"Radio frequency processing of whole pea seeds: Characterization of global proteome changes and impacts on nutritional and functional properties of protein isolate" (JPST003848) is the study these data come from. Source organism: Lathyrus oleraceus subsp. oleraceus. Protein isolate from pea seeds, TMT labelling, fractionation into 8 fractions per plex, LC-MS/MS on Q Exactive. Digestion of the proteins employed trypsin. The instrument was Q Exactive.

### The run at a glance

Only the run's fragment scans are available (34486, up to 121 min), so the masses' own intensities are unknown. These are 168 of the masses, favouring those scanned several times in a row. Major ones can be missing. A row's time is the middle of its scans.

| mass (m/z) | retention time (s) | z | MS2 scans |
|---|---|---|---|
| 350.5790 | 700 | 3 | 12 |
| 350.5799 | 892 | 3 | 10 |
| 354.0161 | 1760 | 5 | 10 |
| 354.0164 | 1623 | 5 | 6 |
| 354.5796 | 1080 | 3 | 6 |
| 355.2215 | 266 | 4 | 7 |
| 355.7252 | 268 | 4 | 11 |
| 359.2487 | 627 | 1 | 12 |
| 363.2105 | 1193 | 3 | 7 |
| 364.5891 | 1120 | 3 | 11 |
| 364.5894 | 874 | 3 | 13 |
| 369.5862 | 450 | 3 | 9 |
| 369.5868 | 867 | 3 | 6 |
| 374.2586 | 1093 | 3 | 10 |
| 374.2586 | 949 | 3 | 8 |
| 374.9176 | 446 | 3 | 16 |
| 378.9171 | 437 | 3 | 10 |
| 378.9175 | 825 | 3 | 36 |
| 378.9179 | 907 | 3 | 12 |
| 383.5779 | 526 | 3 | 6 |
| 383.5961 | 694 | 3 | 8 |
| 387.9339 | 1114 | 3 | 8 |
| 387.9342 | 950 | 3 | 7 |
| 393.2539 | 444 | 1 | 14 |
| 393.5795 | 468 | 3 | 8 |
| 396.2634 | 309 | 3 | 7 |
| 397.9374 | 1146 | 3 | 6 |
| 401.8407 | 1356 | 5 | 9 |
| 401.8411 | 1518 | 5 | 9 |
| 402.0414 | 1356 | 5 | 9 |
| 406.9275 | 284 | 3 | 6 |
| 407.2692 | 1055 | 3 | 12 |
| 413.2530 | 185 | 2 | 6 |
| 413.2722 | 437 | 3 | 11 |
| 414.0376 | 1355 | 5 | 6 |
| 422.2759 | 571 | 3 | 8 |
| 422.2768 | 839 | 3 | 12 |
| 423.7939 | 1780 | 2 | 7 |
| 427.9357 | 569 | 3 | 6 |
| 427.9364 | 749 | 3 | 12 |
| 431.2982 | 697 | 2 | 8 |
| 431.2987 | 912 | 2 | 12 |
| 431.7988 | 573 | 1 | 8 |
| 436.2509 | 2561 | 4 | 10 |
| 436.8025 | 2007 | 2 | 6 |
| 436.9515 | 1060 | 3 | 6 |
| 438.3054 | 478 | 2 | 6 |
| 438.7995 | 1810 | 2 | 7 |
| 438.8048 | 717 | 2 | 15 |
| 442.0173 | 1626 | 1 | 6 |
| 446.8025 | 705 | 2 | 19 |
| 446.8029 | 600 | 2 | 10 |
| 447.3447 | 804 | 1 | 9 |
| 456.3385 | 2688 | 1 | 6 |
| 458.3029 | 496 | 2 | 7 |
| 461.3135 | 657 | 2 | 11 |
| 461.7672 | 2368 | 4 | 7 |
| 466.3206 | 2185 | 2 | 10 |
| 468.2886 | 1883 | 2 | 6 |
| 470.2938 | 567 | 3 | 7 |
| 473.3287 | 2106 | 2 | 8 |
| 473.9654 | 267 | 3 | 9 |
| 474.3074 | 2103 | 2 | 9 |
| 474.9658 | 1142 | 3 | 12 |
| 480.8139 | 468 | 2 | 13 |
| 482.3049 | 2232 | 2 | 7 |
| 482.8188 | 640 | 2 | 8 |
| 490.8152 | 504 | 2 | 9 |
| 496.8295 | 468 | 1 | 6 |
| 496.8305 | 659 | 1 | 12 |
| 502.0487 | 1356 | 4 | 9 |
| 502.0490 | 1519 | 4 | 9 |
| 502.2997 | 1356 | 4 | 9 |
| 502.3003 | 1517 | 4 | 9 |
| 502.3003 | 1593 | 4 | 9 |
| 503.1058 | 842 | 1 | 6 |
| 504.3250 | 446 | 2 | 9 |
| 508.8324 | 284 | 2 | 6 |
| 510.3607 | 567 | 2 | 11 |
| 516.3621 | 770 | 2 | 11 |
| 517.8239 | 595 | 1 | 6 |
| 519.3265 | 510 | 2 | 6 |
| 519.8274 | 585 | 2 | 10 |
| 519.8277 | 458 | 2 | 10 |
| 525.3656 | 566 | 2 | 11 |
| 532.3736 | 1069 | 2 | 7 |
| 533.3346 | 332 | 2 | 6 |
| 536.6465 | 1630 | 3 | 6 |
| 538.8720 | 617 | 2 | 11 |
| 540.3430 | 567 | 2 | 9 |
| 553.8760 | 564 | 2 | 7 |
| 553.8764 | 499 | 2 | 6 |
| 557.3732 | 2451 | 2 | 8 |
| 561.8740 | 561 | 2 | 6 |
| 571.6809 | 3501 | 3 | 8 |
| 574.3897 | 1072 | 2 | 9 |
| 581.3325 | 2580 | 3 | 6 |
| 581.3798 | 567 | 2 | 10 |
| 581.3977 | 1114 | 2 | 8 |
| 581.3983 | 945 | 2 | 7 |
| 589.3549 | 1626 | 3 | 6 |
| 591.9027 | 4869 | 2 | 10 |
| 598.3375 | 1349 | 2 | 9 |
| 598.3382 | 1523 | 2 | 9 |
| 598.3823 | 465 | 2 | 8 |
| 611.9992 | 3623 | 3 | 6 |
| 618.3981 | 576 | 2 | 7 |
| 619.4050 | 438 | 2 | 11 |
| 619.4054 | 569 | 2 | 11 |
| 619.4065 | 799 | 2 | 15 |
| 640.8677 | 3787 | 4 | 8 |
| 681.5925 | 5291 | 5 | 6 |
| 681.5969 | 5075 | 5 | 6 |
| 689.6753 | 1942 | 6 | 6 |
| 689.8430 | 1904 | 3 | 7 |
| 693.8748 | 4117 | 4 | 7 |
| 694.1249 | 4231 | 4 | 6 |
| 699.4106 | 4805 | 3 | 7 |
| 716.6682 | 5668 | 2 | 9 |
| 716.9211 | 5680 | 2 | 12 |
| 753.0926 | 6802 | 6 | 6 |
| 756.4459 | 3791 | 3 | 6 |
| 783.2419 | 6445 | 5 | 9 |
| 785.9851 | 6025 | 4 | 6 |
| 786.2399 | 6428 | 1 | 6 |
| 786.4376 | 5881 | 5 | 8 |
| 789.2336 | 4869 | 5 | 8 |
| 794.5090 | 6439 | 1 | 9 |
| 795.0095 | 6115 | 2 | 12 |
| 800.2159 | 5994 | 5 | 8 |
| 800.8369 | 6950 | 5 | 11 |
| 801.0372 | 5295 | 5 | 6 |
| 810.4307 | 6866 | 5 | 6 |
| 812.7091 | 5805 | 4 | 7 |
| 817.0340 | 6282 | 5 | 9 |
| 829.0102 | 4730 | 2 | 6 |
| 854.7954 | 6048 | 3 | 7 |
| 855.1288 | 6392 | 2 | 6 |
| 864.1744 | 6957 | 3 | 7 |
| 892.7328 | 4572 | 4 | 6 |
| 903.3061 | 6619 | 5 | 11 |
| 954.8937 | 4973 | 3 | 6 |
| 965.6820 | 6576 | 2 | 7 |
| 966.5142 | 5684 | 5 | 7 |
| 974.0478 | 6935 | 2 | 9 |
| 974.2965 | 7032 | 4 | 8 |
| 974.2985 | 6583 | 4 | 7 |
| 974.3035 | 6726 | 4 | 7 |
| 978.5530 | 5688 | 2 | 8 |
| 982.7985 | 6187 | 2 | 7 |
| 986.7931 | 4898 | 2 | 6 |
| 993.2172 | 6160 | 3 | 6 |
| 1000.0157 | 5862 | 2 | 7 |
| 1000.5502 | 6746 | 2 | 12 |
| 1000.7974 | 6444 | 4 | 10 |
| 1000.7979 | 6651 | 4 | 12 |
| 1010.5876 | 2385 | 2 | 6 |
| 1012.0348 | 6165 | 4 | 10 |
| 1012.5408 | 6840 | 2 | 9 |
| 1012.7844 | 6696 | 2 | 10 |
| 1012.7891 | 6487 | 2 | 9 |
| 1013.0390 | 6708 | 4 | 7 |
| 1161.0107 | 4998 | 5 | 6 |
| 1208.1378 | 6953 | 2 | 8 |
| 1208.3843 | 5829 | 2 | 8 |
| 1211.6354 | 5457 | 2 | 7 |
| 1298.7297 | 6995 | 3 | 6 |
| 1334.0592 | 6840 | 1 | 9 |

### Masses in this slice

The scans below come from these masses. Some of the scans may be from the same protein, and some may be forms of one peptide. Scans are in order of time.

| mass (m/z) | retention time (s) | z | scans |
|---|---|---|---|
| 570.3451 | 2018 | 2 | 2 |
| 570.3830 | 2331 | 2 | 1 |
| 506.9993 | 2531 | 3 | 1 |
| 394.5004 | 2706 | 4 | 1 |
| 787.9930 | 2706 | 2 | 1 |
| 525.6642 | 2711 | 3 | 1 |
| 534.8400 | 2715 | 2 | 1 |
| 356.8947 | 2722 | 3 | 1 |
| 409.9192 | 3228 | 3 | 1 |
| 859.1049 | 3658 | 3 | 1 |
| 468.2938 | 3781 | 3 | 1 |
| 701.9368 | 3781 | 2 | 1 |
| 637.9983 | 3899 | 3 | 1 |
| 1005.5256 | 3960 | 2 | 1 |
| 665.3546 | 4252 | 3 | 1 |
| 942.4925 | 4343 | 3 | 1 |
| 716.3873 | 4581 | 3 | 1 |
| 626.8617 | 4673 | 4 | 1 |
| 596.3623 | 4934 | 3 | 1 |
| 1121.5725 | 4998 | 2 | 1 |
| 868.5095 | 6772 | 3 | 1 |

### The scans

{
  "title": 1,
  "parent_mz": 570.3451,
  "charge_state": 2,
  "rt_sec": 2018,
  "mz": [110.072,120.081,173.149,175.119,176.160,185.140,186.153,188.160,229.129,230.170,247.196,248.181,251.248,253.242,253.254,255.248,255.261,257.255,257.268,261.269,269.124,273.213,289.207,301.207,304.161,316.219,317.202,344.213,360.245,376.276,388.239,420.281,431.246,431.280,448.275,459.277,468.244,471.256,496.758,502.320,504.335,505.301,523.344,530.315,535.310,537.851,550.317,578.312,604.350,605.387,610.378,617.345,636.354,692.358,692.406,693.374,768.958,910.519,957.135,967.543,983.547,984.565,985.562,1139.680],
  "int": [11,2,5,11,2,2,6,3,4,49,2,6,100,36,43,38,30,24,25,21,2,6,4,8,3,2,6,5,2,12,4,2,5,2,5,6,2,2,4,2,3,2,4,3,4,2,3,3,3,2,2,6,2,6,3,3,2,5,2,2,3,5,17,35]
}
Ions assigned: y1 +K[+229.1629] = 376.276, y3 +GA = 504.335, y4 +T = 605.387, y5 +S = 692.406, b1 +[+229.1629]-A = 301.207, b2 +F = 448.275, b3 +S = 535.310, b4 +T = 636.354, b5 +G = 693.374, a1 = 273.213, a2 = 420.281, precursor = 1139.680, immonium F = 120.081, tag ion = 230.170
Top hit: [+229.1629]-AFSTGAK[+229.1629]
Chance of being right: 0.80
Not ruled out: something else (0.20)
From: Dolichyl-diphosphooligosaccharide--protein glycosyltransferase subunit 2 (KIW84_061480, A0A9D5A592), if the peptide is right

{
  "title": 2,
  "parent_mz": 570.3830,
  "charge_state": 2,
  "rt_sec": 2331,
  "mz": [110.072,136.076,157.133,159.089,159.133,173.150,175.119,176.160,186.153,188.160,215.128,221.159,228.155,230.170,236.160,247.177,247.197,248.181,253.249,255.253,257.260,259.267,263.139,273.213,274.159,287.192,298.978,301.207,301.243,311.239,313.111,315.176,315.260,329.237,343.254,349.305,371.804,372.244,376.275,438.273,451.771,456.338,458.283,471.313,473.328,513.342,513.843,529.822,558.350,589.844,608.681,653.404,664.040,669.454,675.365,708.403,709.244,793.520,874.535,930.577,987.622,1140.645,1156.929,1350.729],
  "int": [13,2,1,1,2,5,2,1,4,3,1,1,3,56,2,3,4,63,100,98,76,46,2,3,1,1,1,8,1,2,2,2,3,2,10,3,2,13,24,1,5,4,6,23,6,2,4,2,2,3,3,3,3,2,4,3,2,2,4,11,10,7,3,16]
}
Ions assigned: y1 +K[+229.1629] = 376.275, y2 +P = 473.328, y4 +VP = 669.454, b1 +[+229.1629]-A = 301.207, b2 +A = 372.244, b3 +V = 471.313, a1 = 273.213, tag ion = 230.170
Top hit: [+229.1629]-AAVVPPK[+229.1629]
Chance of being right: 0.90
From: Uncharacterized protein (KIW84_040820, A0A9D5ANJ3)

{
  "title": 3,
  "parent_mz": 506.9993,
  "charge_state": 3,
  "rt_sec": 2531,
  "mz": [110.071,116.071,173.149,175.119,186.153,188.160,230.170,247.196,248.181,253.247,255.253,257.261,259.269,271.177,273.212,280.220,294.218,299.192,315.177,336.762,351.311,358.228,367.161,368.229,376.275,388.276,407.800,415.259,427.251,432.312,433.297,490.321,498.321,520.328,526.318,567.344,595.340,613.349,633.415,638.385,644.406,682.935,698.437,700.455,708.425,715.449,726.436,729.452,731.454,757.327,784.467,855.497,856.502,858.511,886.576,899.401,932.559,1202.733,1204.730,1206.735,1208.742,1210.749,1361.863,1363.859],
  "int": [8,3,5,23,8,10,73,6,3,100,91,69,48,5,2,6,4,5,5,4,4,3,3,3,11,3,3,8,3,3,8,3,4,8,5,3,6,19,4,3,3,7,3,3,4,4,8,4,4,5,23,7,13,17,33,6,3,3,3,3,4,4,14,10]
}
Ions assigned: y1 +K[+229.1629] = 376.275, y2 +G = 433.297, y3 +S = 520.328, y4 +L = 633.415, y7 +LAD = 932.559, b1 2+ +[+229.1629]-K[+229.1629] = 294.218, b4 +LAD = 886.576, tag ion = 230.170
Top hit: [+229.1629]-K[+229.1629]LADLSGK[+229.1629]
Chance of being right: 0.90
From: Phosphoglycerate kinase (KIW84_010283, A0A9D5B9J8)

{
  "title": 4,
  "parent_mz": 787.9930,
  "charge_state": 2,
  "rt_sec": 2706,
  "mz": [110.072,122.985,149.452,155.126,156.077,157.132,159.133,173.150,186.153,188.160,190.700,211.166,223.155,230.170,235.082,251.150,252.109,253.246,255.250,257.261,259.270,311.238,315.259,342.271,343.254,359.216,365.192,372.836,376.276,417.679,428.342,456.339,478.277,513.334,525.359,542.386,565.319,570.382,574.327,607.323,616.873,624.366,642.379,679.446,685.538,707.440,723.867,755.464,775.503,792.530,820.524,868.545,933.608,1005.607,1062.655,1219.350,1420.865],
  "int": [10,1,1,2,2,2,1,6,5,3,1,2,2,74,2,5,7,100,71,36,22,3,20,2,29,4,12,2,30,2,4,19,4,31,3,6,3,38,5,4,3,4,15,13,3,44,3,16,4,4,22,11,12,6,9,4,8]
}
Ions assigned: y1 +K[+229.1629] = 376.276, y2 +H = 513.334, y3 +E = 642.379, y4 +I = 755.464, y5 +L = 868.545, y6 +H = 1005.607, y8 2+ +LN = 616.873, b1 +[+229.1629]-I = 343.254, b2 +L = 456.339, b3 +N = 570.382, b4 +H = 707.440, b5 +L = 820.524, b6 +I = 933.608, b7 +E = 1062.655, y3-H2O = 624.366, a1 = 315.259, a2 = 428.342, a3 = 542.386, a4 = 679.446, a5 = 792.530, internal HL-CO = 223.155, internal HL = 251.150, internal NH = 252.109, internal LNH = 365.192, internal LNHL = 478.277, immonium H = 110.072, tag ion = 230.170
Top hit: [+229.1629]-ILNHLIEHK[+229.1629]
Chance of being right: 0.99
From: UTP--glucose-1-phosphate uridylyltransferase (KIW84_021447, A0A9D4Y9Y0)

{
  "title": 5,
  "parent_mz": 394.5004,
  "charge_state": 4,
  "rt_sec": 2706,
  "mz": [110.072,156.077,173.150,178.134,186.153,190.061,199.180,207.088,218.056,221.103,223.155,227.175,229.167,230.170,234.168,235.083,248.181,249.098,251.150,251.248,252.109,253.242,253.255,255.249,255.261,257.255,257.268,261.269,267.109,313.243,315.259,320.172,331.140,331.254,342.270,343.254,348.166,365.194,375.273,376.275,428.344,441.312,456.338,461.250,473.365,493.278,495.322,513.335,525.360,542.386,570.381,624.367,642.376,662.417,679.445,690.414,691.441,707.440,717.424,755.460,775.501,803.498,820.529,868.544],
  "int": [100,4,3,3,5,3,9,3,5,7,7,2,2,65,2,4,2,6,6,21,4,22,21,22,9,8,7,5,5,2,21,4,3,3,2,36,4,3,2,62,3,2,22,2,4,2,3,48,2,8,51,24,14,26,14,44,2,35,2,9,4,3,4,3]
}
The same neutral mass as scan 4, at another charge and at about the same time. Recurring here: scan 4's b3, b4, b5, y1, y2, y3, y4 and y5.
Ions assigned: y1 +K[+229.1629] = 376.275, y2 +H = 513.335, y3 +E = 642.376, y4 +I = 755.460, y5 +L = 868.544, b1 +[+229.1629]-I = 343.254, b2 +L = 456.338, b3 +N = 570.381, b4 +H = 707.440, b5 +L = 820.529, y2-H2O = 495.322, y3-H2O = 624.367, b4-NH3 = 690.414, b5-NH3 = 803.498, a1 = 315.259, a2 = 428.344, a3 = 542.386, a4 = 679.445, internal LI-CO = 199.180, internal HL-CO = 223.155, internal LI = 227.175, internal EH-H2O = 249.098, internal HL = 251.150, internal NH = 252.109, internal EH = 267.109, internal LNH = 365.194, internal HLIE = 493.278, immonium H = 110.072, tag ion = 230.170
Top hit: [+229.1629]-ILNHLIEHK[+229.1629]
Chance of being right: 0.99
From: UTP--glucose-1-phosphate uridylyltransferase (KIW84_021447, A0A9D4Y9Y0)

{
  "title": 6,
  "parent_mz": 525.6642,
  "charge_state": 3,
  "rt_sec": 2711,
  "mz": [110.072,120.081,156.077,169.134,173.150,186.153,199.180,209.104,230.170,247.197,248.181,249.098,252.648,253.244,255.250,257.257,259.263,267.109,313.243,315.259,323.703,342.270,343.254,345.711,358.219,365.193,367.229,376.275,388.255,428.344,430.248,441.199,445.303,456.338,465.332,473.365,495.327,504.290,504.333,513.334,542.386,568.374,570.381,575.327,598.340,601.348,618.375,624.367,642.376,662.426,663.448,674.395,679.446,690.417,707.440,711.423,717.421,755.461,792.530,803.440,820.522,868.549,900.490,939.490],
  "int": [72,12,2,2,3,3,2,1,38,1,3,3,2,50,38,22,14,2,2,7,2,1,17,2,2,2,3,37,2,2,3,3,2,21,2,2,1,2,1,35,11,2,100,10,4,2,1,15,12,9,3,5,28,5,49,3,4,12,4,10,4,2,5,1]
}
The same neutral mass as scan 4, in a different charge state and at about the same time. Recurring here: scan 4's b3, b4, b5, y1, y2, y3, y4 and y5.
Ions assigned: y1 +K[+229.1629] = 376.275, y2 +H = 513.334, y3 +E = 642.376, y4 +I = 755.461, y5 +L = 868.549, b1 +[+229.1629]-I = 343.254, b2 +L = 456.338, b3 +N = 570.381, b4 +H = 707.440, b5 +L = 820.522, y2-H2O = 495.327, y3-H2O = 624.367, b4-NH3 = 690.417, b4-NH3 2+ = 345.711, a1 = 315.259, a2 = 428.344, a3 = 542.386, a4 = 679.446, a5 = 792.530, internal EH-H2O = 249.098, internal EH = 267.109, internal LNH = 365.193, immonium H = 110.072, tag ion = 230.170
Top hit: [+229.1629]-ILNHLIEHK[+229.1629]
Chance of being right: 0.99
From: UTP--glucose-1-phosphate uridylyltransferase (KIW84_021447, A0A9D4Y9Y0)

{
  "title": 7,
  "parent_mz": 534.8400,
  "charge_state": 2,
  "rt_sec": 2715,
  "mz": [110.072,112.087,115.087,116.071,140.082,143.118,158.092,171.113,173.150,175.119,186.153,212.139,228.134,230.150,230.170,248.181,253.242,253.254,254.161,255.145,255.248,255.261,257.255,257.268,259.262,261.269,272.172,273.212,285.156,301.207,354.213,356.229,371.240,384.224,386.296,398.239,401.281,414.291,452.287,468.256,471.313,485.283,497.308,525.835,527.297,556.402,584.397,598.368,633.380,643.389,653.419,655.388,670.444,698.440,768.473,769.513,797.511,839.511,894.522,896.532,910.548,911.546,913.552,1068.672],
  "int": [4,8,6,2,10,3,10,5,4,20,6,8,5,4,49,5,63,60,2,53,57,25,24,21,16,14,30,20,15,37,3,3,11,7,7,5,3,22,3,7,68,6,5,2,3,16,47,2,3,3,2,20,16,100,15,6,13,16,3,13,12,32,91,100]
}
Ions assigned: y1 +R = 175.119, y2 +P = 272.172, y3 +V = 371.240, y4 +N = 485.283, y5 +I = 598.368, y6 +G = 655.388, y7 +I = 768.473, b1 +[+229.1629]-A = 301.207, b2 +I = 414.291, b3 +G = 471.313, b4 +I = 584.397, b5 +N = 698.440, b6 +V = 797.511, y1-NH3 = 158.092, y2-H2O = 254.161, y2-NH3 = 255.145, y3-NH3 = 354.213, y4-NH3 = 468.256, a1 = 273.212, a2 = 386.296, a4 = 556.402, a5 = 670.444, a6 = 769.513, precursor-H2O 2+ = 525.835, precursor = 1068.672, internal GIN = 285.156, internal GINV = 384.224, internal IGIN = 398.239, immonium R-NH3 = 112.087, tag ion = 230.170
Top hit: [+229.1629]-AIGINVPR
Chance of being right: 0.99
From: UTP--glucose-1-phosphate uridylyltransferase (KIW84_021447, A0A9D4Y9Y0)

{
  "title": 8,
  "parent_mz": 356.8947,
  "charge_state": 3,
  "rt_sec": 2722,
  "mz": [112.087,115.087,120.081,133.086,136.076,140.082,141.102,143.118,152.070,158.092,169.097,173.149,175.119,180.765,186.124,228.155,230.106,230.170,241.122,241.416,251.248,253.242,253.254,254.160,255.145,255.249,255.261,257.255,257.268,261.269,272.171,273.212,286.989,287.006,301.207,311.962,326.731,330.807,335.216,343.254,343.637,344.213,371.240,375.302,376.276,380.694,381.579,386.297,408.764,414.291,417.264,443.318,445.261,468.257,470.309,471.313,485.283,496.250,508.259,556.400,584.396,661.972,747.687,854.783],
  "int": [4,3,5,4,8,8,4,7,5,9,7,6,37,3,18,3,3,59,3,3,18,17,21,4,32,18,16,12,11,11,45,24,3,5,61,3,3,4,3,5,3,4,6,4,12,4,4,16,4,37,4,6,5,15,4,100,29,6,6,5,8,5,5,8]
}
The same neutral mass as scan 7, at another charge and at about the same time. Recurring here: that scan's b1, b2, b3, b4, y1, y2, y3 and y4.
Ions assigned: y1 +R = 175.119, y2 +P = 272.171, y3 +V = 371.240, y3 2+ = 186.124, y4 +N = 485.283, b1 +[+229.1629]-A = 301.207, b2 +I = 414.291, b3 +G = 471.313, b4 +I = 584.396, y1-NH3 = 158.092, y2-H2O = 254.160, y2-NH3 = 255.145, y4-NH3 = 468.257, a1 = 273.212, a2 = 386.297, a3 = 443.318, a4 = 556.400, immonium R-NH3 = 112.087, tag ion = 230.170
Top hit: [+229.1629]-AIGINVPR
Chance of being right: 0.99
From: UTP--glucose-1-phosphate uridylyltransferase (KIW84_021447, A0A9D4Y9Y0)

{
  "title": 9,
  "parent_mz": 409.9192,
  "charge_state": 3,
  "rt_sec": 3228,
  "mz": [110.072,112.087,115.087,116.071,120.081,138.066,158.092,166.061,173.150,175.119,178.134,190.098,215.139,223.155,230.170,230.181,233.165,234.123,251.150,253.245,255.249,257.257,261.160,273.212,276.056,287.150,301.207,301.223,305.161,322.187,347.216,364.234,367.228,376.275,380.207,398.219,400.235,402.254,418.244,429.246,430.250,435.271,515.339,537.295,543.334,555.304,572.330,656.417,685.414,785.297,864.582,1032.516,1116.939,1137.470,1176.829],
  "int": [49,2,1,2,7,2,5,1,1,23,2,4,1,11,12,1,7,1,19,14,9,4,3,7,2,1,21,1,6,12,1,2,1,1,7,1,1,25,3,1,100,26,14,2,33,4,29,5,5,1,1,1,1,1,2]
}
Ions assigned: y1 +R = 175.119, y2 +F = 322.187, y3 +L = 435.271, y4 +H = 572.330, y5 +I = 685.414, b1 +[+229.1629]-A = 301.207, b2 +E = 430.250, b3 +I = 543.334, b4 +I = 656.417, y1-NH3 = 158.092, y2-NH3 = 305.161, y3-NH3 = 418.244, y4-NH3 = 555.304, a1 = 273.212, a2 = 402.254, a3 = 515.339, internal IH-CO = 223.155, internal LF-CO = 233.165, internal IH = 251.150, internal LF = 261.160, internal IIH = 364.234, internal HLF = 398.219, immonium H = 110.072, immonium R-NH3 = 112.087, immonium F = 120.081, tag ion = 230.170
Top hit: [+229.1629]-AEIIHLFR
Chance of being right: 0.99
From: Dolichyl-diphosphooligosaccharide--protein glycosyltransferase subunit 2 (KIW84_061480, A0A9D5A592)

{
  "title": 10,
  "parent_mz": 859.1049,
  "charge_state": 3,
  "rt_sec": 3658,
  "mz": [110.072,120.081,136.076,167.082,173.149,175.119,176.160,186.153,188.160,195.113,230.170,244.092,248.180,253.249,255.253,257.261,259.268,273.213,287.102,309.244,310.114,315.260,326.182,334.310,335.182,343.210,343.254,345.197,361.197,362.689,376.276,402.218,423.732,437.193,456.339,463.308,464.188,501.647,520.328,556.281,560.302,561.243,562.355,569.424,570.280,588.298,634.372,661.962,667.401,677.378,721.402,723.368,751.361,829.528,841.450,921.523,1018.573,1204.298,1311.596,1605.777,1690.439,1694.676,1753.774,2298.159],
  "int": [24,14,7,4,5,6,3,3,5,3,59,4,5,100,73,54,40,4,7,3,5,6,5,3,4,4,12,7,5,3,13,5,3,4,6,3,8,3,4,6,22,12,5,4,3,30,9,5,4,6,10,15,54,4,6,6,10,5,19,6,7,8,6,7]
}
Ions assigned: y1 +K[+229.1629] = 376.276, y3 +SG = 520.328, y4 +N = 634.372, y5 +S = 721.402, y7 +SL = 921.523, y8 +P = 1018.573, b1 +[+229.1629]-D = 345.197, b2 +G = 402.218, b3 +W = 588.298, b4 +Y = 751.361, b8 2+ = 570.280, b10 +GD = 1311.596, a3 = 560.302, a4 = 723.368, internal HGD = 310.114, internal PGHGD = 464.188, internal PPGHGD = 561.243, immonium H = 110.072, immonium F = 120.081, immonium Y = 136.076, tag ion = 230.170
Top hit: [+229.1629]-DGWYPPGHGDVFPSLSNSGK[+229.1629]
Chance of being right: 0.98
From: UTP--glucose-1-phosphate uridylyltransferase (KIW84_021447, A0A9D4Y9Y0)

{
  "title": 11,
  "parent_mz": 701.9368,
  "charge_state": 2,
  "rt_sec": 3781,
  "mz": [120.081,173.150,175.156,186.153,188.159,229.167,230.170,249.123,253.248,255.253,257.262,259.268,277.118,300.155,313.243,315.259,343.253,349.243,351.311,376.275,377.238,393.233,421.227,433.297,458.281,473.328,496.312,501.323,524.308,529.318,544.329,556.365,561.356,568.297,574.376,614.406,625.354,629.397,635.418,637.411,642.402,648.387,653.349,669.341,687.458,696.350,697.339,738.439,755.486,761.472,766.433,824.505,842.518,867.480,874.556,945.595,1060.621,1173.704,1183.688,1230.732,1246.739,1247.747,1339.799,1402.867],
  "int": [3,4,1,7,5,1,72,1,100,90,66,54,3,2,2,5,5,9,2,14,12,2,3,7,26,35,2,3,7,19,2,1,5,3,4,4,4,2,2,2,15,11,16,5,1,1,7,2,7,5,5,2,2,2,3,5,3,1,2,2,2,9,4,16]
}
Ions assigned: y1 +K[+229.1629] = 376.275, y2 +G = 433.297, y3 +Q = 561.356, y4 +S = 648.387, y5 +L = 761.472, y6 +L = 874.556, y7 +A = 945.595, y8 +D = 1060.621, b1 +[+229.1629]-L = 343.253, b2 +D = 458.281, b3 +A = 529.318, b4 +L = 642.402, b5 +L = 755.486, b6 +S = 842.518, y3-NH3 = 544.329, b6-H2O = 824.505, a1 = 315.259, a3 = 501.323, a4 = 614.406, precursor = 1402.867, tag ion = 230.170
Top hit: [+229.1629]-LDALLSQGK[+229.1629]
Chance of being right: 0.99
From: UTP--glucose-1-phosphate uridylyltransferase (KIW84_021447, A0A9D4Y9Y0)

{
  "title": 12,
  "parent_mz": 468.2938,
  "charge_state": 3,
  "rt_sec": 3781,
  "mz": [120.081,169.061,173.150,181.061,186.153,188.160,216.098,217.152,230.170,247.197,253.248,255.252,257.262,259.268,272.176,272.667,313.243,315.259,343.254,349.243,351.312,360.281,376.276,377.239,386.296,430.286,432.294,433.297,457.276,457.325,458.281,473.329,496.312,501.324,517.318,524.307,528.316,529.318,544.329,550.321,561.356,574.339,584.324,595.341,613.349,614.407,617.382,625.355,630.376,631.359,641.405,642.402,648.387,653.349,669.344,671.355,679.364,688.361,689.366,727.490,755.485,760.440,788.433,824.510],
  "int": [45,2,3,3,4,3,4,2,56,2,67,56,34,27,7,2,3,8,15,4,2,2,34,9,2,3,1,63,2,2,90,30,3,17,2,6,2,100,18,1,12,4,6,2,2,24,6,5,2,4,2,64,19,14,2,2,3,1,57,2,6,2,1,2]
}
The same neutral mass as scan 11, in a different charge state and at about the same time. The peaks in common include that scan's b2, b3, b4, b5, y1, y2, y3 and y4.
Ions assigned: y1 +K[+229.1629] = 376.276, y2 +G = 433.297, y2 2+ = 217.152, y3 +Q = 561.356, y4 +S = 648.387, b1 +[+229.1629]-L = 343.254, b2 +D = 458.281, b3 +A = 529.318, b4 +L = 642.402, b5 +L = 755.485, y3-NH3 = 544.329, y3-NH3 2+ = 272.667, y4-H2O = 630.376, y4-NH3 = 631.359, b6-H2O = 824.510, a1 = 315.259, a2 = 430.286, a3 = 501.324, a4 = 614.407, a5 = 727.490, internal SQ = 216.098, tag ion = 230.170
Top hit: [+229.1629]-LDALLSQGK[+229.1629]
Chance of being right: 0.99
From: UTP--glucose-1-phosphate uridylyltransferase (KIW84_021447, A0A9D4Y9Y0)

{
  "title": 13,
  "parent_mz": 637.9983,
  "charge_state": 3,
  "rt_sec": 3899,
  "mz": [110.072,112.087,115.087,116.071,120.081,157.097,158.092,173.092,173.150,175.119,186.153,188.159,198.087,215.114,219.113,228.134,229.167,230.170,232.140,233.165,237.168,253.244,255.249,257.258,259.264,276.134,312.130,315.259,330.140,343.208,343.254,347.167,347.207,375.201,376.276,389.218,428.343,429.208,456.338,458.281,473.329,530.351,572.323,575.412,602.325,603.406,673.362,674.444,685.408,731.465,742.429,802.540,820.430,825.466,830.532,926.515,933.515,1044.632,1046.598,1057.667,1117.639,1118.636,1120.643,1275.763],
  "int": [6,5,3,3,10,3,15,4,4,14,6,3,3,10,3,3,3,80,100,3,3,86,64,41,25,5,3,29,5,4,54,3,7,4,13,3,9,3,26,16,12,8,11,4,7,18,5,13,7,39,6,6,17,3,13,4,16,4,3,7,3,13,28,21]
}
Ions assigned: y1 +K[+229.1629] = 376.276, y2 +P = 473.329, y2 2+ = 237.168, y3 +G = 530.351, b1 +[+229.1629]-L = 343.254, b2 +N[+0.9840] = 458.281, b4 +GG = 572.323, b5 +L = 685.408, b6 +G = 742.429, b7-H2O = 825.466, b8-H2O = 926.515, a1 = 315.259, tag ion = 230.170
Top hit: [+229.1629]-LN[+0.9840]GGLGTTMGC[+45.9877]TGPK[+229.1629]
Chance of being right: 0.90
From: UTP--glucose-1-phosphate uridylyltransferase (KIW84_021447, A0A9D4Y9Y0)

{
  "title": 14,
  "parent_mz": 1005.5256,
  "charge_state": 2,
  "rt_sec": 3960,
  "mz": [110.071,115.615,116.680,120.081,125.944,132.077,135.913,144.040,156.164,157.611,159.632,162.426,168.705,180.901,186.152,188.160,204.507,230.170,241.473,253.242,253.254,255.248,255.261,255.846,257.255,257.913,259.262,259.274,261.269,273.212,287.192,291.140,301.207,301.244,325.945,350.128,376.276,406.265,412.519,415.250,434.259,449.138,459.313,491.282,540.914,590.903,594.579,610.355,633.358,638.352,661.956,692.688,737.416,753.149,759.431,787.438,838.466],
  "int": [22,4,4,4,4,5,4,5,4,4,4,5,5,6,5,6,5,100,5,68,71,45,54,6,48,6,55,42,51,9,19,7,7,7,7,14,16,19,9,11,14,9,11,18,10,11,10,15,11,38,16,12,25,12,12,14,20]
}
Ions assigned: y1 +K[+229.1629] = 376.276, b1 +[+229.1629]-G = 287.192, b2 +F = 434.259, b3 +G = 491.282, b4 +F = 638.352, b5 +V = 737.416, b6 +T = 838.466, y2-CH4SO = 459.313, a2 = 406.265, a4 = 610.355, immonium F = 120.081, tag ion = 230.170
Top hit: [+229.1629]-GFGFVTFASEQSM[+15.9949]K[+229.1629]
Chance of being right: 0.99
From: RRM domain-containing protein (KIW84_050180, A0A9D5AC37)

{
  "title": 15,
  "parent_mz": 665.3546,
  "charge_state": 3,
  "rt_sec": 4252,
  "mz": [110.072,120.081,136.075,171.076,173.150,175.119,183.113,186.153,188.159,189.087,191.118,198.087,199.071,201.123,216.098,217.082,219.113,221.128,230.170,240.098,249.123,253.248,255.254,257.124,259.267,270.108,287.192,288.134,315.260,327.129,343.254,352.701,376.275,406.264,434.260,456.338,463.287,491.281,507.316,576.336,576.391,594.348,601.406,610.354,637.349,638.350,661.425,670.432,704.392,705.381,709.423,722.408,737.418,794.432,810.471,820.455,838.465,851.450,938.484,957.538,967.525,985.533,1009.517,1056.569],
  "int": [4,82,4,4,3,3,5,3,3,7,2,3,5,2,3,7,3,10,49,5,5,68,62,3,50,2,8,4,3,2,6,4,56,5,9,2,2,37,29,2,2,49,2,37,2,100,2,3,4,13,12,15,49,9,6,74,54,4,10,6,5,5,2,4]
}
Compared with scan 14, the neutral mass is about 15.99 Da lighter. The peaks in common include scan 14's b1, b2, b3, b4, b5, b6 and y1.
Ions assigned: y1 +K[+229.1629] = 376.275, y2 +M = 507.316, y3 +S = 594.348, y4 +Q = 722.408, y5 +E = 851.450, y6 +S = 938.484, y7 +A = 1009.517, b1 +[+229.1629]-G = 287.192, b2 +F = 434.260, b3 +G = 491.281, b4 +F = 638.350, b5 +V = 737.418, b6 +T = 838.465, b7 +F = 985.533, b8 +A = 1056.569, y3-H2O = 576.336, y4-H2O = 704.392, y4-NH3 = 705.381, y4-H2O 2+ = 352.701, b6-H2O = 820.455, b7-H2O = 967.525, a2 = 406.264, a3 = 463.287, a4 = 610.354, a5 = 709.423, a6 = 810.471, a7 = 957.538, internal VT-H2O = 183.113, internal SE-CO = 189.087, internal FA-CO = 191.118, internal QS-H2O = 198.087, internal SE-H2O = 199.071, internal VT = 201.123, internal QS = 216.098, internal SE = 217.082, internal FA = 219.113, internal TF-CO = 221.128, internal TF = 249.123, immonium F = 120.081, tag ion = 230.170
Top hit: [+229.1629]-GFGFVTFASEQSMK[+229.1629]
Chance of being right: 0.99
From: RRM domain-containing protein (KIW84_050180, A0A9D5AC37)

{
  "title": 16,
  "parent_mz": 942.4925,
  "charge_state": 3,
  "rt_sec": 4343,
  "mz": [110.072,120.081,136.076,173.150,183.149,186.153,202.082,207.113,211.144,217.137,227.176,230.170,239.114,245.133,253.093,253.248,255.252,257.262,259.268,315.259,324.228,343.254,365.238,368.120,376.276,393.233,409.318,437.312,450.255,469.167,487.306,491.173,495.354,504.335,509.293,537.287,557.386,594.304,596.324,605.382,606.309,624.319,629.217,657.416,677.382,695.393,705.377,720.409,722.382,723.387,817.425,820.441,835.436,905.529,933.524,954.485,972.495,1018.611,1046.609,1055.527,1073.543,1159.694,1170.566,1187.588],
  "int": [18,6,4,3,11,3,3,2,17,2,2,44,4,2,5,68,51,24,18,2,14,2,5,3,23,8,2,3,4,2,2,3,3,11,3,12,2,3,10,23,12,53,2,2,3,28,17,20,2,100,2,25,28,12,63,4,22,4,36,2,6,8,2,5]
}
Ions assigned: y1 +K[+229.1629] = 376.276, y2 +Q = 504.335, y3 +T = 605.382, y4 +D = 720.409, y5 +D = 835.436, y6 +H = 972.495, y7 +T = 1073.543, y8 +N = 1187.588, b1 +[+229.1629]-Y = 393.233, b2 +G = 450.255, b3 +S = 537.287, b4 +S = 624.319, b5 +V = 723.387, b6 +P = 820.441, b7 +L = 933.524, b8 +L = 1046.609, b9 +L = 1159.694, y2-NH3 = 487.306, y5-H2O = 817.425, y6-H2O = 954.485, y7-H2O = 1055.527, y8-NH3 = 1170.566, b4-H2O = 606.309, b5-H2O = 705.377, a1 = 365.238, a3 = 509.293, a4 = 596.324, a5 = 695.393, a7 = 905.529, a8 = 1018.611, internal PL-CO = 183.149, internal NS = 202.082, internal PL = 211.144, internal LM-CO = 217.137, internal LL = 227.176, internal TH = 239.114, internal LM = 245.133, internal HD = 253.093, internal PLL = 324.228, internal HDD = 368.120, internal PLLL = 437.312, internal THDD = 469.167, immonium H = 110.072, immonium F = 120.081, immonium Y = 136.076, tag ion = 230.170
Top hit: [+229.1629]-YGSSVPLLLMNSFNTHDDTQK[+229.1629]
Chance of being right: 0.99
From: UTP--glucose-1-phosphate uridylyltransferase (KIW84_021447, A0A9D4Y9Y0)

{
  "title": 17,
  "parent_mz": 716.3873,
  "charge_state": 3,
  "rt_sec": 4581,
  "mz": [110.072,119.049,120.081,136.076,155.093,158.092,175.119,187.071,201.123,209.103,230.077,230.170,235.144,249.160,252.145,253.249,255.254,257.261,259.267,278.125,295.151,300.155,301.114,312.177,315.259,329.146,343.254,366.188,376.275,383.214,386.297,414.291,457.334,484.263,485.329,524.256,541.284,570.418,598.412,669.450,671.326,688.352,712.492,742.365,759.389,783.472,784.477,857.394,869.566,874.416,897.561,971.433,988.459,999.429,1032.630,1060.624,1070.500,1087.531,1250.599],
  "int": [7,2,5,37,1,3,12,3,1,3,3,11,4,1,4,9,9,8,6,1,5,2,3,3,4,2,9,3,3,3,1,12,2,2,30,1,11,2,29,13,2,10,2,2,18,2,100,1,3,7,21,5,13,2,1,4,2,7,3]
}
Ions assigned: y1 +R = 175.119, y2 +H = 312.177, y3 +A = 383.214, y4 +T = 484.263, y5 +G = 541.284, y6 +F = 688.352, y7 +A = 759.389, y8 +D = 874.416, y9 +N = 988.459, y10 +V = 1087.531, y11 +Y = 1250.599, b1 +[+229.1629]-L = 343.254, b2 +A = 414.291, b3 +A = 485.329, b4 +L = 598.412, b5 +A = 669.450, b6 +D = 784.477, b7 +L = 897.561, b8 +Y = 1060.624, y1-NH3 = 158.092, y2-NH3 = 295.151, y3-NH3 = 366.188, y5-NH3 = 524.256, y6-NH3 = 671.326, y7-NH3 = 742.365, y8-NH3 = 857.394, y9-NH3 = 971.433, y10-NH3 = 1070.500, a1 = 315.259, a2 = 386.297, a3 = 457.334, a4 = 570.418, a7 = 869.566, a8 = 1032.630, internal AD = 187.071, internal AH = 209.103, internal ND = 230.077, internal LAD = 300.155, internal NDA = 301.114, internal VND = 329.146, immonium H = 110.072, immonium F = 120.081, immonium Y = 136.076, tag ion = 230.170
Top hit: [+229.1629]-LAALADLYVNDAFGTAHR
Chance of being right: 0.99
From: Phosphoglycerate kinase (KIW84_010283, A0A9D5B9J8)

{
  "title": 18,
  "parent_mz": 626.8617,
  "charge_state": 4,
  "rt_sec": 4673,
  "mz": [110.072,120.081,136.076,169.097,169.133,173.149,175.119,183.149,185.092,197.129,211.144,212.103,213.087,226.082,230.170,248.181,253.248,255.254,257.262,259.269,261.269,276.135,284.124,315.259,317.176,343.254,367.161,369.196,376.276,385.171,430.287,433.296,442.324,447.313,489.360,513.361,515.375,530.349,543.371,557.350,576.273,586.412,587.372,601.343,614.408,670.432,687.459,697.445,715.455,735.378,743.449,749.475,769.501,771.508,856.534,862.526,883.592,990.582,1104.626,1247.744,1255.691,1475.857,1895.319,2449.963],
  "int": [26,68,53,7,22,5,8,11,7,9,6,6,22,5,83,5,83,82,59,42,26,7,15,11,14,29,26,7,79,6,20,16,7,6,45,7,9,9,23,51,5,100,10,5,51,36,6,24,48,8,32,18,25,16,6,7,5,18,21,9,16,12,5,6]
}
Ions assigned: y1 +K[+229.1629] = 376.276, y2 +L = 489.360, y3 +P = 586.412, y4 +Y = 749.475, b1 +[+229.1629]-L = 343.254, b2 +S = 430.287, b3 +I = 543.371, b4 +A = 614.408, b5 +T = 715.455, b6 +F = 862.526, b7 +Q = 990.582, b8 +N = 1104.626, b5-H2O = 697.445, b10-NH3 = 1255.691, a1 = 315.259, a3 = 515.375, a5 = 687.459, internal PA = 169.097, internal PL-CO = 183.149, internal PD-CO = 185.092, internal PL = 211.144, internal NP = 212.103, internal PD = 213.087, internal FQ = 276.135, internal APD = 284.124, internal PDAT = 385.171, immonium F = 120.081, immonium Y = 136.076, tag ion = 230.170
Top hit: [+229.1629]-LSIATFQNPAPDATVYPLK[+229.1629]
Chance of being right: 0.99
From: Naringenin,2-oxoglutarate 3-dioxygenase (KIW84_043023, A0A9D4XGB9)

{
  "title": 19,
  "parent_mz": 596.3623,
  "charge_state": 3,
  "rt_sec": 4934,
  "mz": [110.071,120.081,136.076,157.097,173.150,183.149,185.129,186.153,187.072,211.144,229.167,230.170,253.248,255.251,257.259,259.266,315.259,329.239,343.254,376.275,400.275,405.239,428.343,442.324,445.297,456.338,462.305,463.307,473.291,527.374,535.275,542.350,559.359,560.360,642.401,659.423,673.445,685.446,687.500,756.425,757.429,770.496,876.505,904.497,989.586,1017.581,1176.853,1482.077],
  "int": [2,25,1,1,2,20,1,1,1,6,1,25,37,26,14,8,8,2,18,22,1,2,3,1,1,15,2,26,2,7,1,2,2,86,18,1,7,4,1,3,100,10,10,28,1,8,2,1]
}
Ions assigned: y1 +K[+229.1629] = 376.275, y2 +S = 463.307, y3 +P = 560.360, y4 +L = 673.445, y5 +P = 770.496, b1 +[+229.1629]-L = 343.254, b2 +I = 456.338, b3 +A = 527.374, b4 +D = 642.401, b5 +D = 757.429, b6 +F = 904.497, b7 +L = 1017.581, y2-H2O = 445.297, y3-H2O = 542.350, a1 = 315.259, a2 = 428.343, a6 = 876.505, a7 = 989.586, internal LP-CO = 183.149, internal IA = 185.129, internal AD = 187.072, internal LP = 211.144, immonium F = 120.081, tag ion = 230.170
Top hit: [+229.1629]-LIADDFLPLPSK[+229.1629]
Chance of being right: 0.99
From: UTP--glucose-1-phosphate uridylyltransferase (KIW84_021447, A0A9D4Y9Y0)

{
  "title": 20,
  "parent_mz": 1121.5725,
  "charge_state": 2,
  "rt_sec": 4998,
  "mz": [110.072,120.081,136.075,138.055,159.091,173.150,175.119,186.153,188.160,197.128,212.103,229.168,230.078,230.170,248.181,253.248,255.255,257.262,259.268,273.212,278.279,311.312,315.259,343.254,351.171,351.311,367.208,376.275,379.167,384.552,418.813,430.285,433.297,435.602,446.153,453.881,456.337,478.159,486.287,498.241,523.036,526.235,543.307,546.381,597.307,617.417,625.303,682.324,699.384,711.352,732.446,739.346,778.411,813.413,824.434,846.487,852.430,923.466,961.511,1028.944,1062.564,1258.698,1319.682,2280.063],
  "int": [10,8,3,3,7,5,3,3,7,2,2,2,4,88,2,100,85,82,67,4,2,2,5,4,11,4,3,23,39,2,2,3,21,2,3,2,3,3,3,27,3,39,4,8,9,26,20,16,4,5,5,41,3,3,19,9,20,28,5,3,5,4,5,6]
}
Ions assigned: y1 +K[+229.1629] = 376.275, y2 +G = 433.297, y3 +L = 546.381, y4 +A = 617.417, y5 +D = 732.446, y6 +N = 846.487, y7 +D = 961.511, y8 +T = 1062.564, y10 +WA = 1319.682, b1 +[+229.1629]-C[+45.9877] = 379.167, b2 +F = 526.235, b3 +V = 625.303, b4 +G = 682.324, b5 +G = 739.346, b6 +L = 852.430, b7 +A = 923.466, a1 = 351.171, a2 = 498.241, a3 = 597.307, a5 = 711.352, a6 = 824.434, internal TDND = 446.153, immonium F = 120.081, immonium W = 159.091, tag ion = 230.170
Top hit: [+229.1629]-C[+45.9877]FVGGLAWATDNDALGK[+229.1629]
Chance of being right: 0.90
From: RRM domain-containing protein (KIW84_050180, A0A9D5AC37)

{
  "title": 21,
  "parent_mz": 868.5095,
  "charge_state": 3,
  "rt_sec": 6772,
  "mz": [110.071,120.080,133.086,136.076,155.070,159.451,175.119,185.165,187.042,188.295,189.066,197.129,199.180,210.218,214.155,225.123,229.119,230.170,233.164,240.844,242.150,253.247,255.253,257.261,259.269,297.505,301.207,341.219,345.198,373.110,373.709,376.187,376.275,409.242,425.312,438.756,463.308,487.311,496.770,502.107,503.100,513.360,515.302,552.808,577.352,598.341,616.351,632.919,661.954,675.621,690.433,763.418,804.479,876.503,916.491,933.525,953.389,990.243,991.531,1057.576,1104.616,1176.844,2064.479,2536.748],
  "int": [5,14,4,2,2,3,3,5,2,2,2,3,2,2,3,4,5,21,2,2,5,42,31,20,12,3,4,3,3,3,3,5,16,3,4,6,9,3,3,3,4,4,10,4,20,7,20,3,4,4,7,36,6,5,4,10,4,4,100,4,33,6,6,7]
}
Ions assigned: y1 +K[+229.1629] = 376.275, y2 +S = 463.308, y3 +N = 577.352, y4 +L = 690.433, y5 +N = 804.479, y6 +E = 933.525, b1 +[+229.1629]-D = 345.198, b3 +GL = 515.302, b4 +T = 616.351, b5 +F = 763.418, b6 +L = 876.503, b7 +D = 991.531, b8 +L = 1104.616, y6-NH3 = 916.491, b4-H2O = 598.341, a3 = 487.311, internal IQ-CO = 214.155, internal LD = 229.119, internal IQ = 242.150, internal VIQ = 341.219, internal FLD = 376.187, immonium F = 120.080, tag ion = 230.170
Top hit: [+229.1629]-DGLTFLDLIVIQIENLNSK[+229.1629]
Chance of being right: 0.99
From: UTP--glucose-1-phosphate uridylyltransferase (KIW84_021447, A0A9D4Y9Y0)

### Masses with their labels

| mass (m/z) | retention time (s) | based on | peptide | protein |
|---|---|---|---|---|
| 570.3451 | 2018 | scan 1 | [+229.1629]-AFSTGAK[+229.1629] (uncertain) | Dolichyl-diphosphooligosaccharide--protein glycosyltransferase subunit 2 (A0A9D5A592), if the peptide is right |
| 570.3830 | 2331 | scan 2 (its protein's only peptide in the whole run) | [+229.1629]-AAVVPPK[+229.1629] | Uncharacterized protein (A0A9D5ANJ3) (rests on one peptide) |
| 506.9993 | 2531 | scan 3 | [+229.1629]-K[+229.1629]LADLSGK[+229.1629] | Phosphoglycerate kinase (A0A9D5B9J8) |
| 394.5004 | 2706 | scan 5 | [+229.1629]-ILNHLIEHK[+229.1629] | UTP--glucose-1-phosphate uridylyltransferase (A0A9D4Y9Y0) |
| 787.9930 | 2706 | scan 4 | [+229.1629]-ILNHLIEHK[+229.1629] | UTP--glucose-1-phosphate uridylyltransferase (A0A9D4Y9Y0) |
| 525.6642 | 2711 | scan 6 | [+229.1629]-ILNHLIEHK[+229.1629] | UTP--glucose-1-phosphate uridylyltransferase (A0A9D4Y9Y0) |
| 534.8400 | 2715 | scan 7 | [+229.1629]-AIGINVPR | UTP--glucose-1-phosphate uridylyltransferase (A0A9D4Y9Y0) |
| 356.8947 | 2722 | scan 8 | [+229.1629]-AIGINVPR | UTP--glucose-1-phosphate uridylyltransferase (A0A9D4Y9Y0) |
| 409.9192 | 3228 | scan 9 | [+229.1629]-AEIIHLFR | Dolichyl-diphosphooligosaccharide--protein glycosyltransferase subunit 2 (A0A9D5A592) |
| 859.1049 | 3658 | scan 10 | [+229.1629]-DGWYPPGHGDVFPSLSNSGK[+229.1629] | UTP--glucose-1-phosphate uridylyltransferase (A0A9D4Y9Y0) |
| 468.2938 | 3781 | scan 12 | [+229.1629]-LDALLSQGK[+229.1629] | UTP--glucose-1-phosphate uridylyltransferase (A0A9D4Y9Y0) |
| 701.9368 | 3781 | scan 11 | [+229.1629]-LDALLSQGK[+229.1629] | UTP--glucose-1-phosphate uridylyltransferase (A0A9D4Y9Y0) |
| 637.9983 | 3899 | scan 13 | [+229.1629]-LN[+0.9840]GGLGTTMGC[+45.9877]TGPK[+229.1629] | UTP--glucose-1-phosphate uridylyltransferase (A0A9D4Y9Y0) |
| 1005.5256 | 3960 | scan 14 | [+229.1629]-GFGFVTFASEQSM[+15.9949]K[+229.1629] | RRM domain-containing protein (A0A9D5AC37) |
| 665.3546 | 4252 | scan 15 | [+229.1629]-GFGFVTFASEQSMK[+229.1629] | RRM domain-containing protein (A0A9D5AC37) |
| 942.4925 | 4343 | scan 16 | [+229.1629]-YGSSVPLLLMNSFNTHDDTQK[+229.1629] | UTP--glucose-1-phosphate uridylyltransferase (A0A9D4Y9Y0) |
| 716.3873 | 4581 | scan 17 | [+229.1629]-LAALADLYVNDAFGTAHR | Phosphoglycerate kinase (A0A9D5B9J8) |
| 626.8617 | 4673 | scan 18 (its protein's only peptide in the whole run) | [+229.1629]-LSIATFQNPAPDATVYPLK[+229.1629] | Naringenin,2-oxoglutarate 3-dioxygenase (A0A9D4XGB9) (rests on one peptide) |
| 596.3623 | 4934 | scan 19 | [+229.1629]-LIADDFLPLPSK[+229.1629] | UTP--glucose-1-phosphate uridylyltransferase (A0A9D4Y9Y0) |
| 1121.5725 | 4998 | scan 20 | [+229.1629]-C[+45.9877]FVGGLAWATDNDALGK[+229.1629] | RRM domain-containing protein (A0A9D5AC37) |
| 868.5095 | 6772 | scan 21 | [+229.1629]-DGLTFLDLIVIQIENLNSK[+229.1629] | UTP--glucose-1-phosphate uridylyltransferase (A0A9D4Y9Y0) |

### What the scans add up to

- Scans 3 and 17: 2 peptides of Phosphoglycerate kinase (KIW84_010283, A0A9D5B9J8). These scans cover residues 212-229 and 416-423 of its 480 residues.
- Scans 4, 5, 6, 7, 8, 10, 11, 12, 13, 16, 19 and 21: 8 peptides of UTP--glucose-1-phosphate uridylyltransferase (KIW84_021447, A0A9D4Y9Y0). These scans cover residues 87-101, 108-147, 170-181, 187-215, 234-242 and 348-355 of its 471 residues.
- Scans 14, 15 and 20: 2 peptides of RRM domain-containing protein (KIW84_050180, A0A9D5AC37). These scans cover residues 7-23 and 47-60 of its 186 residues.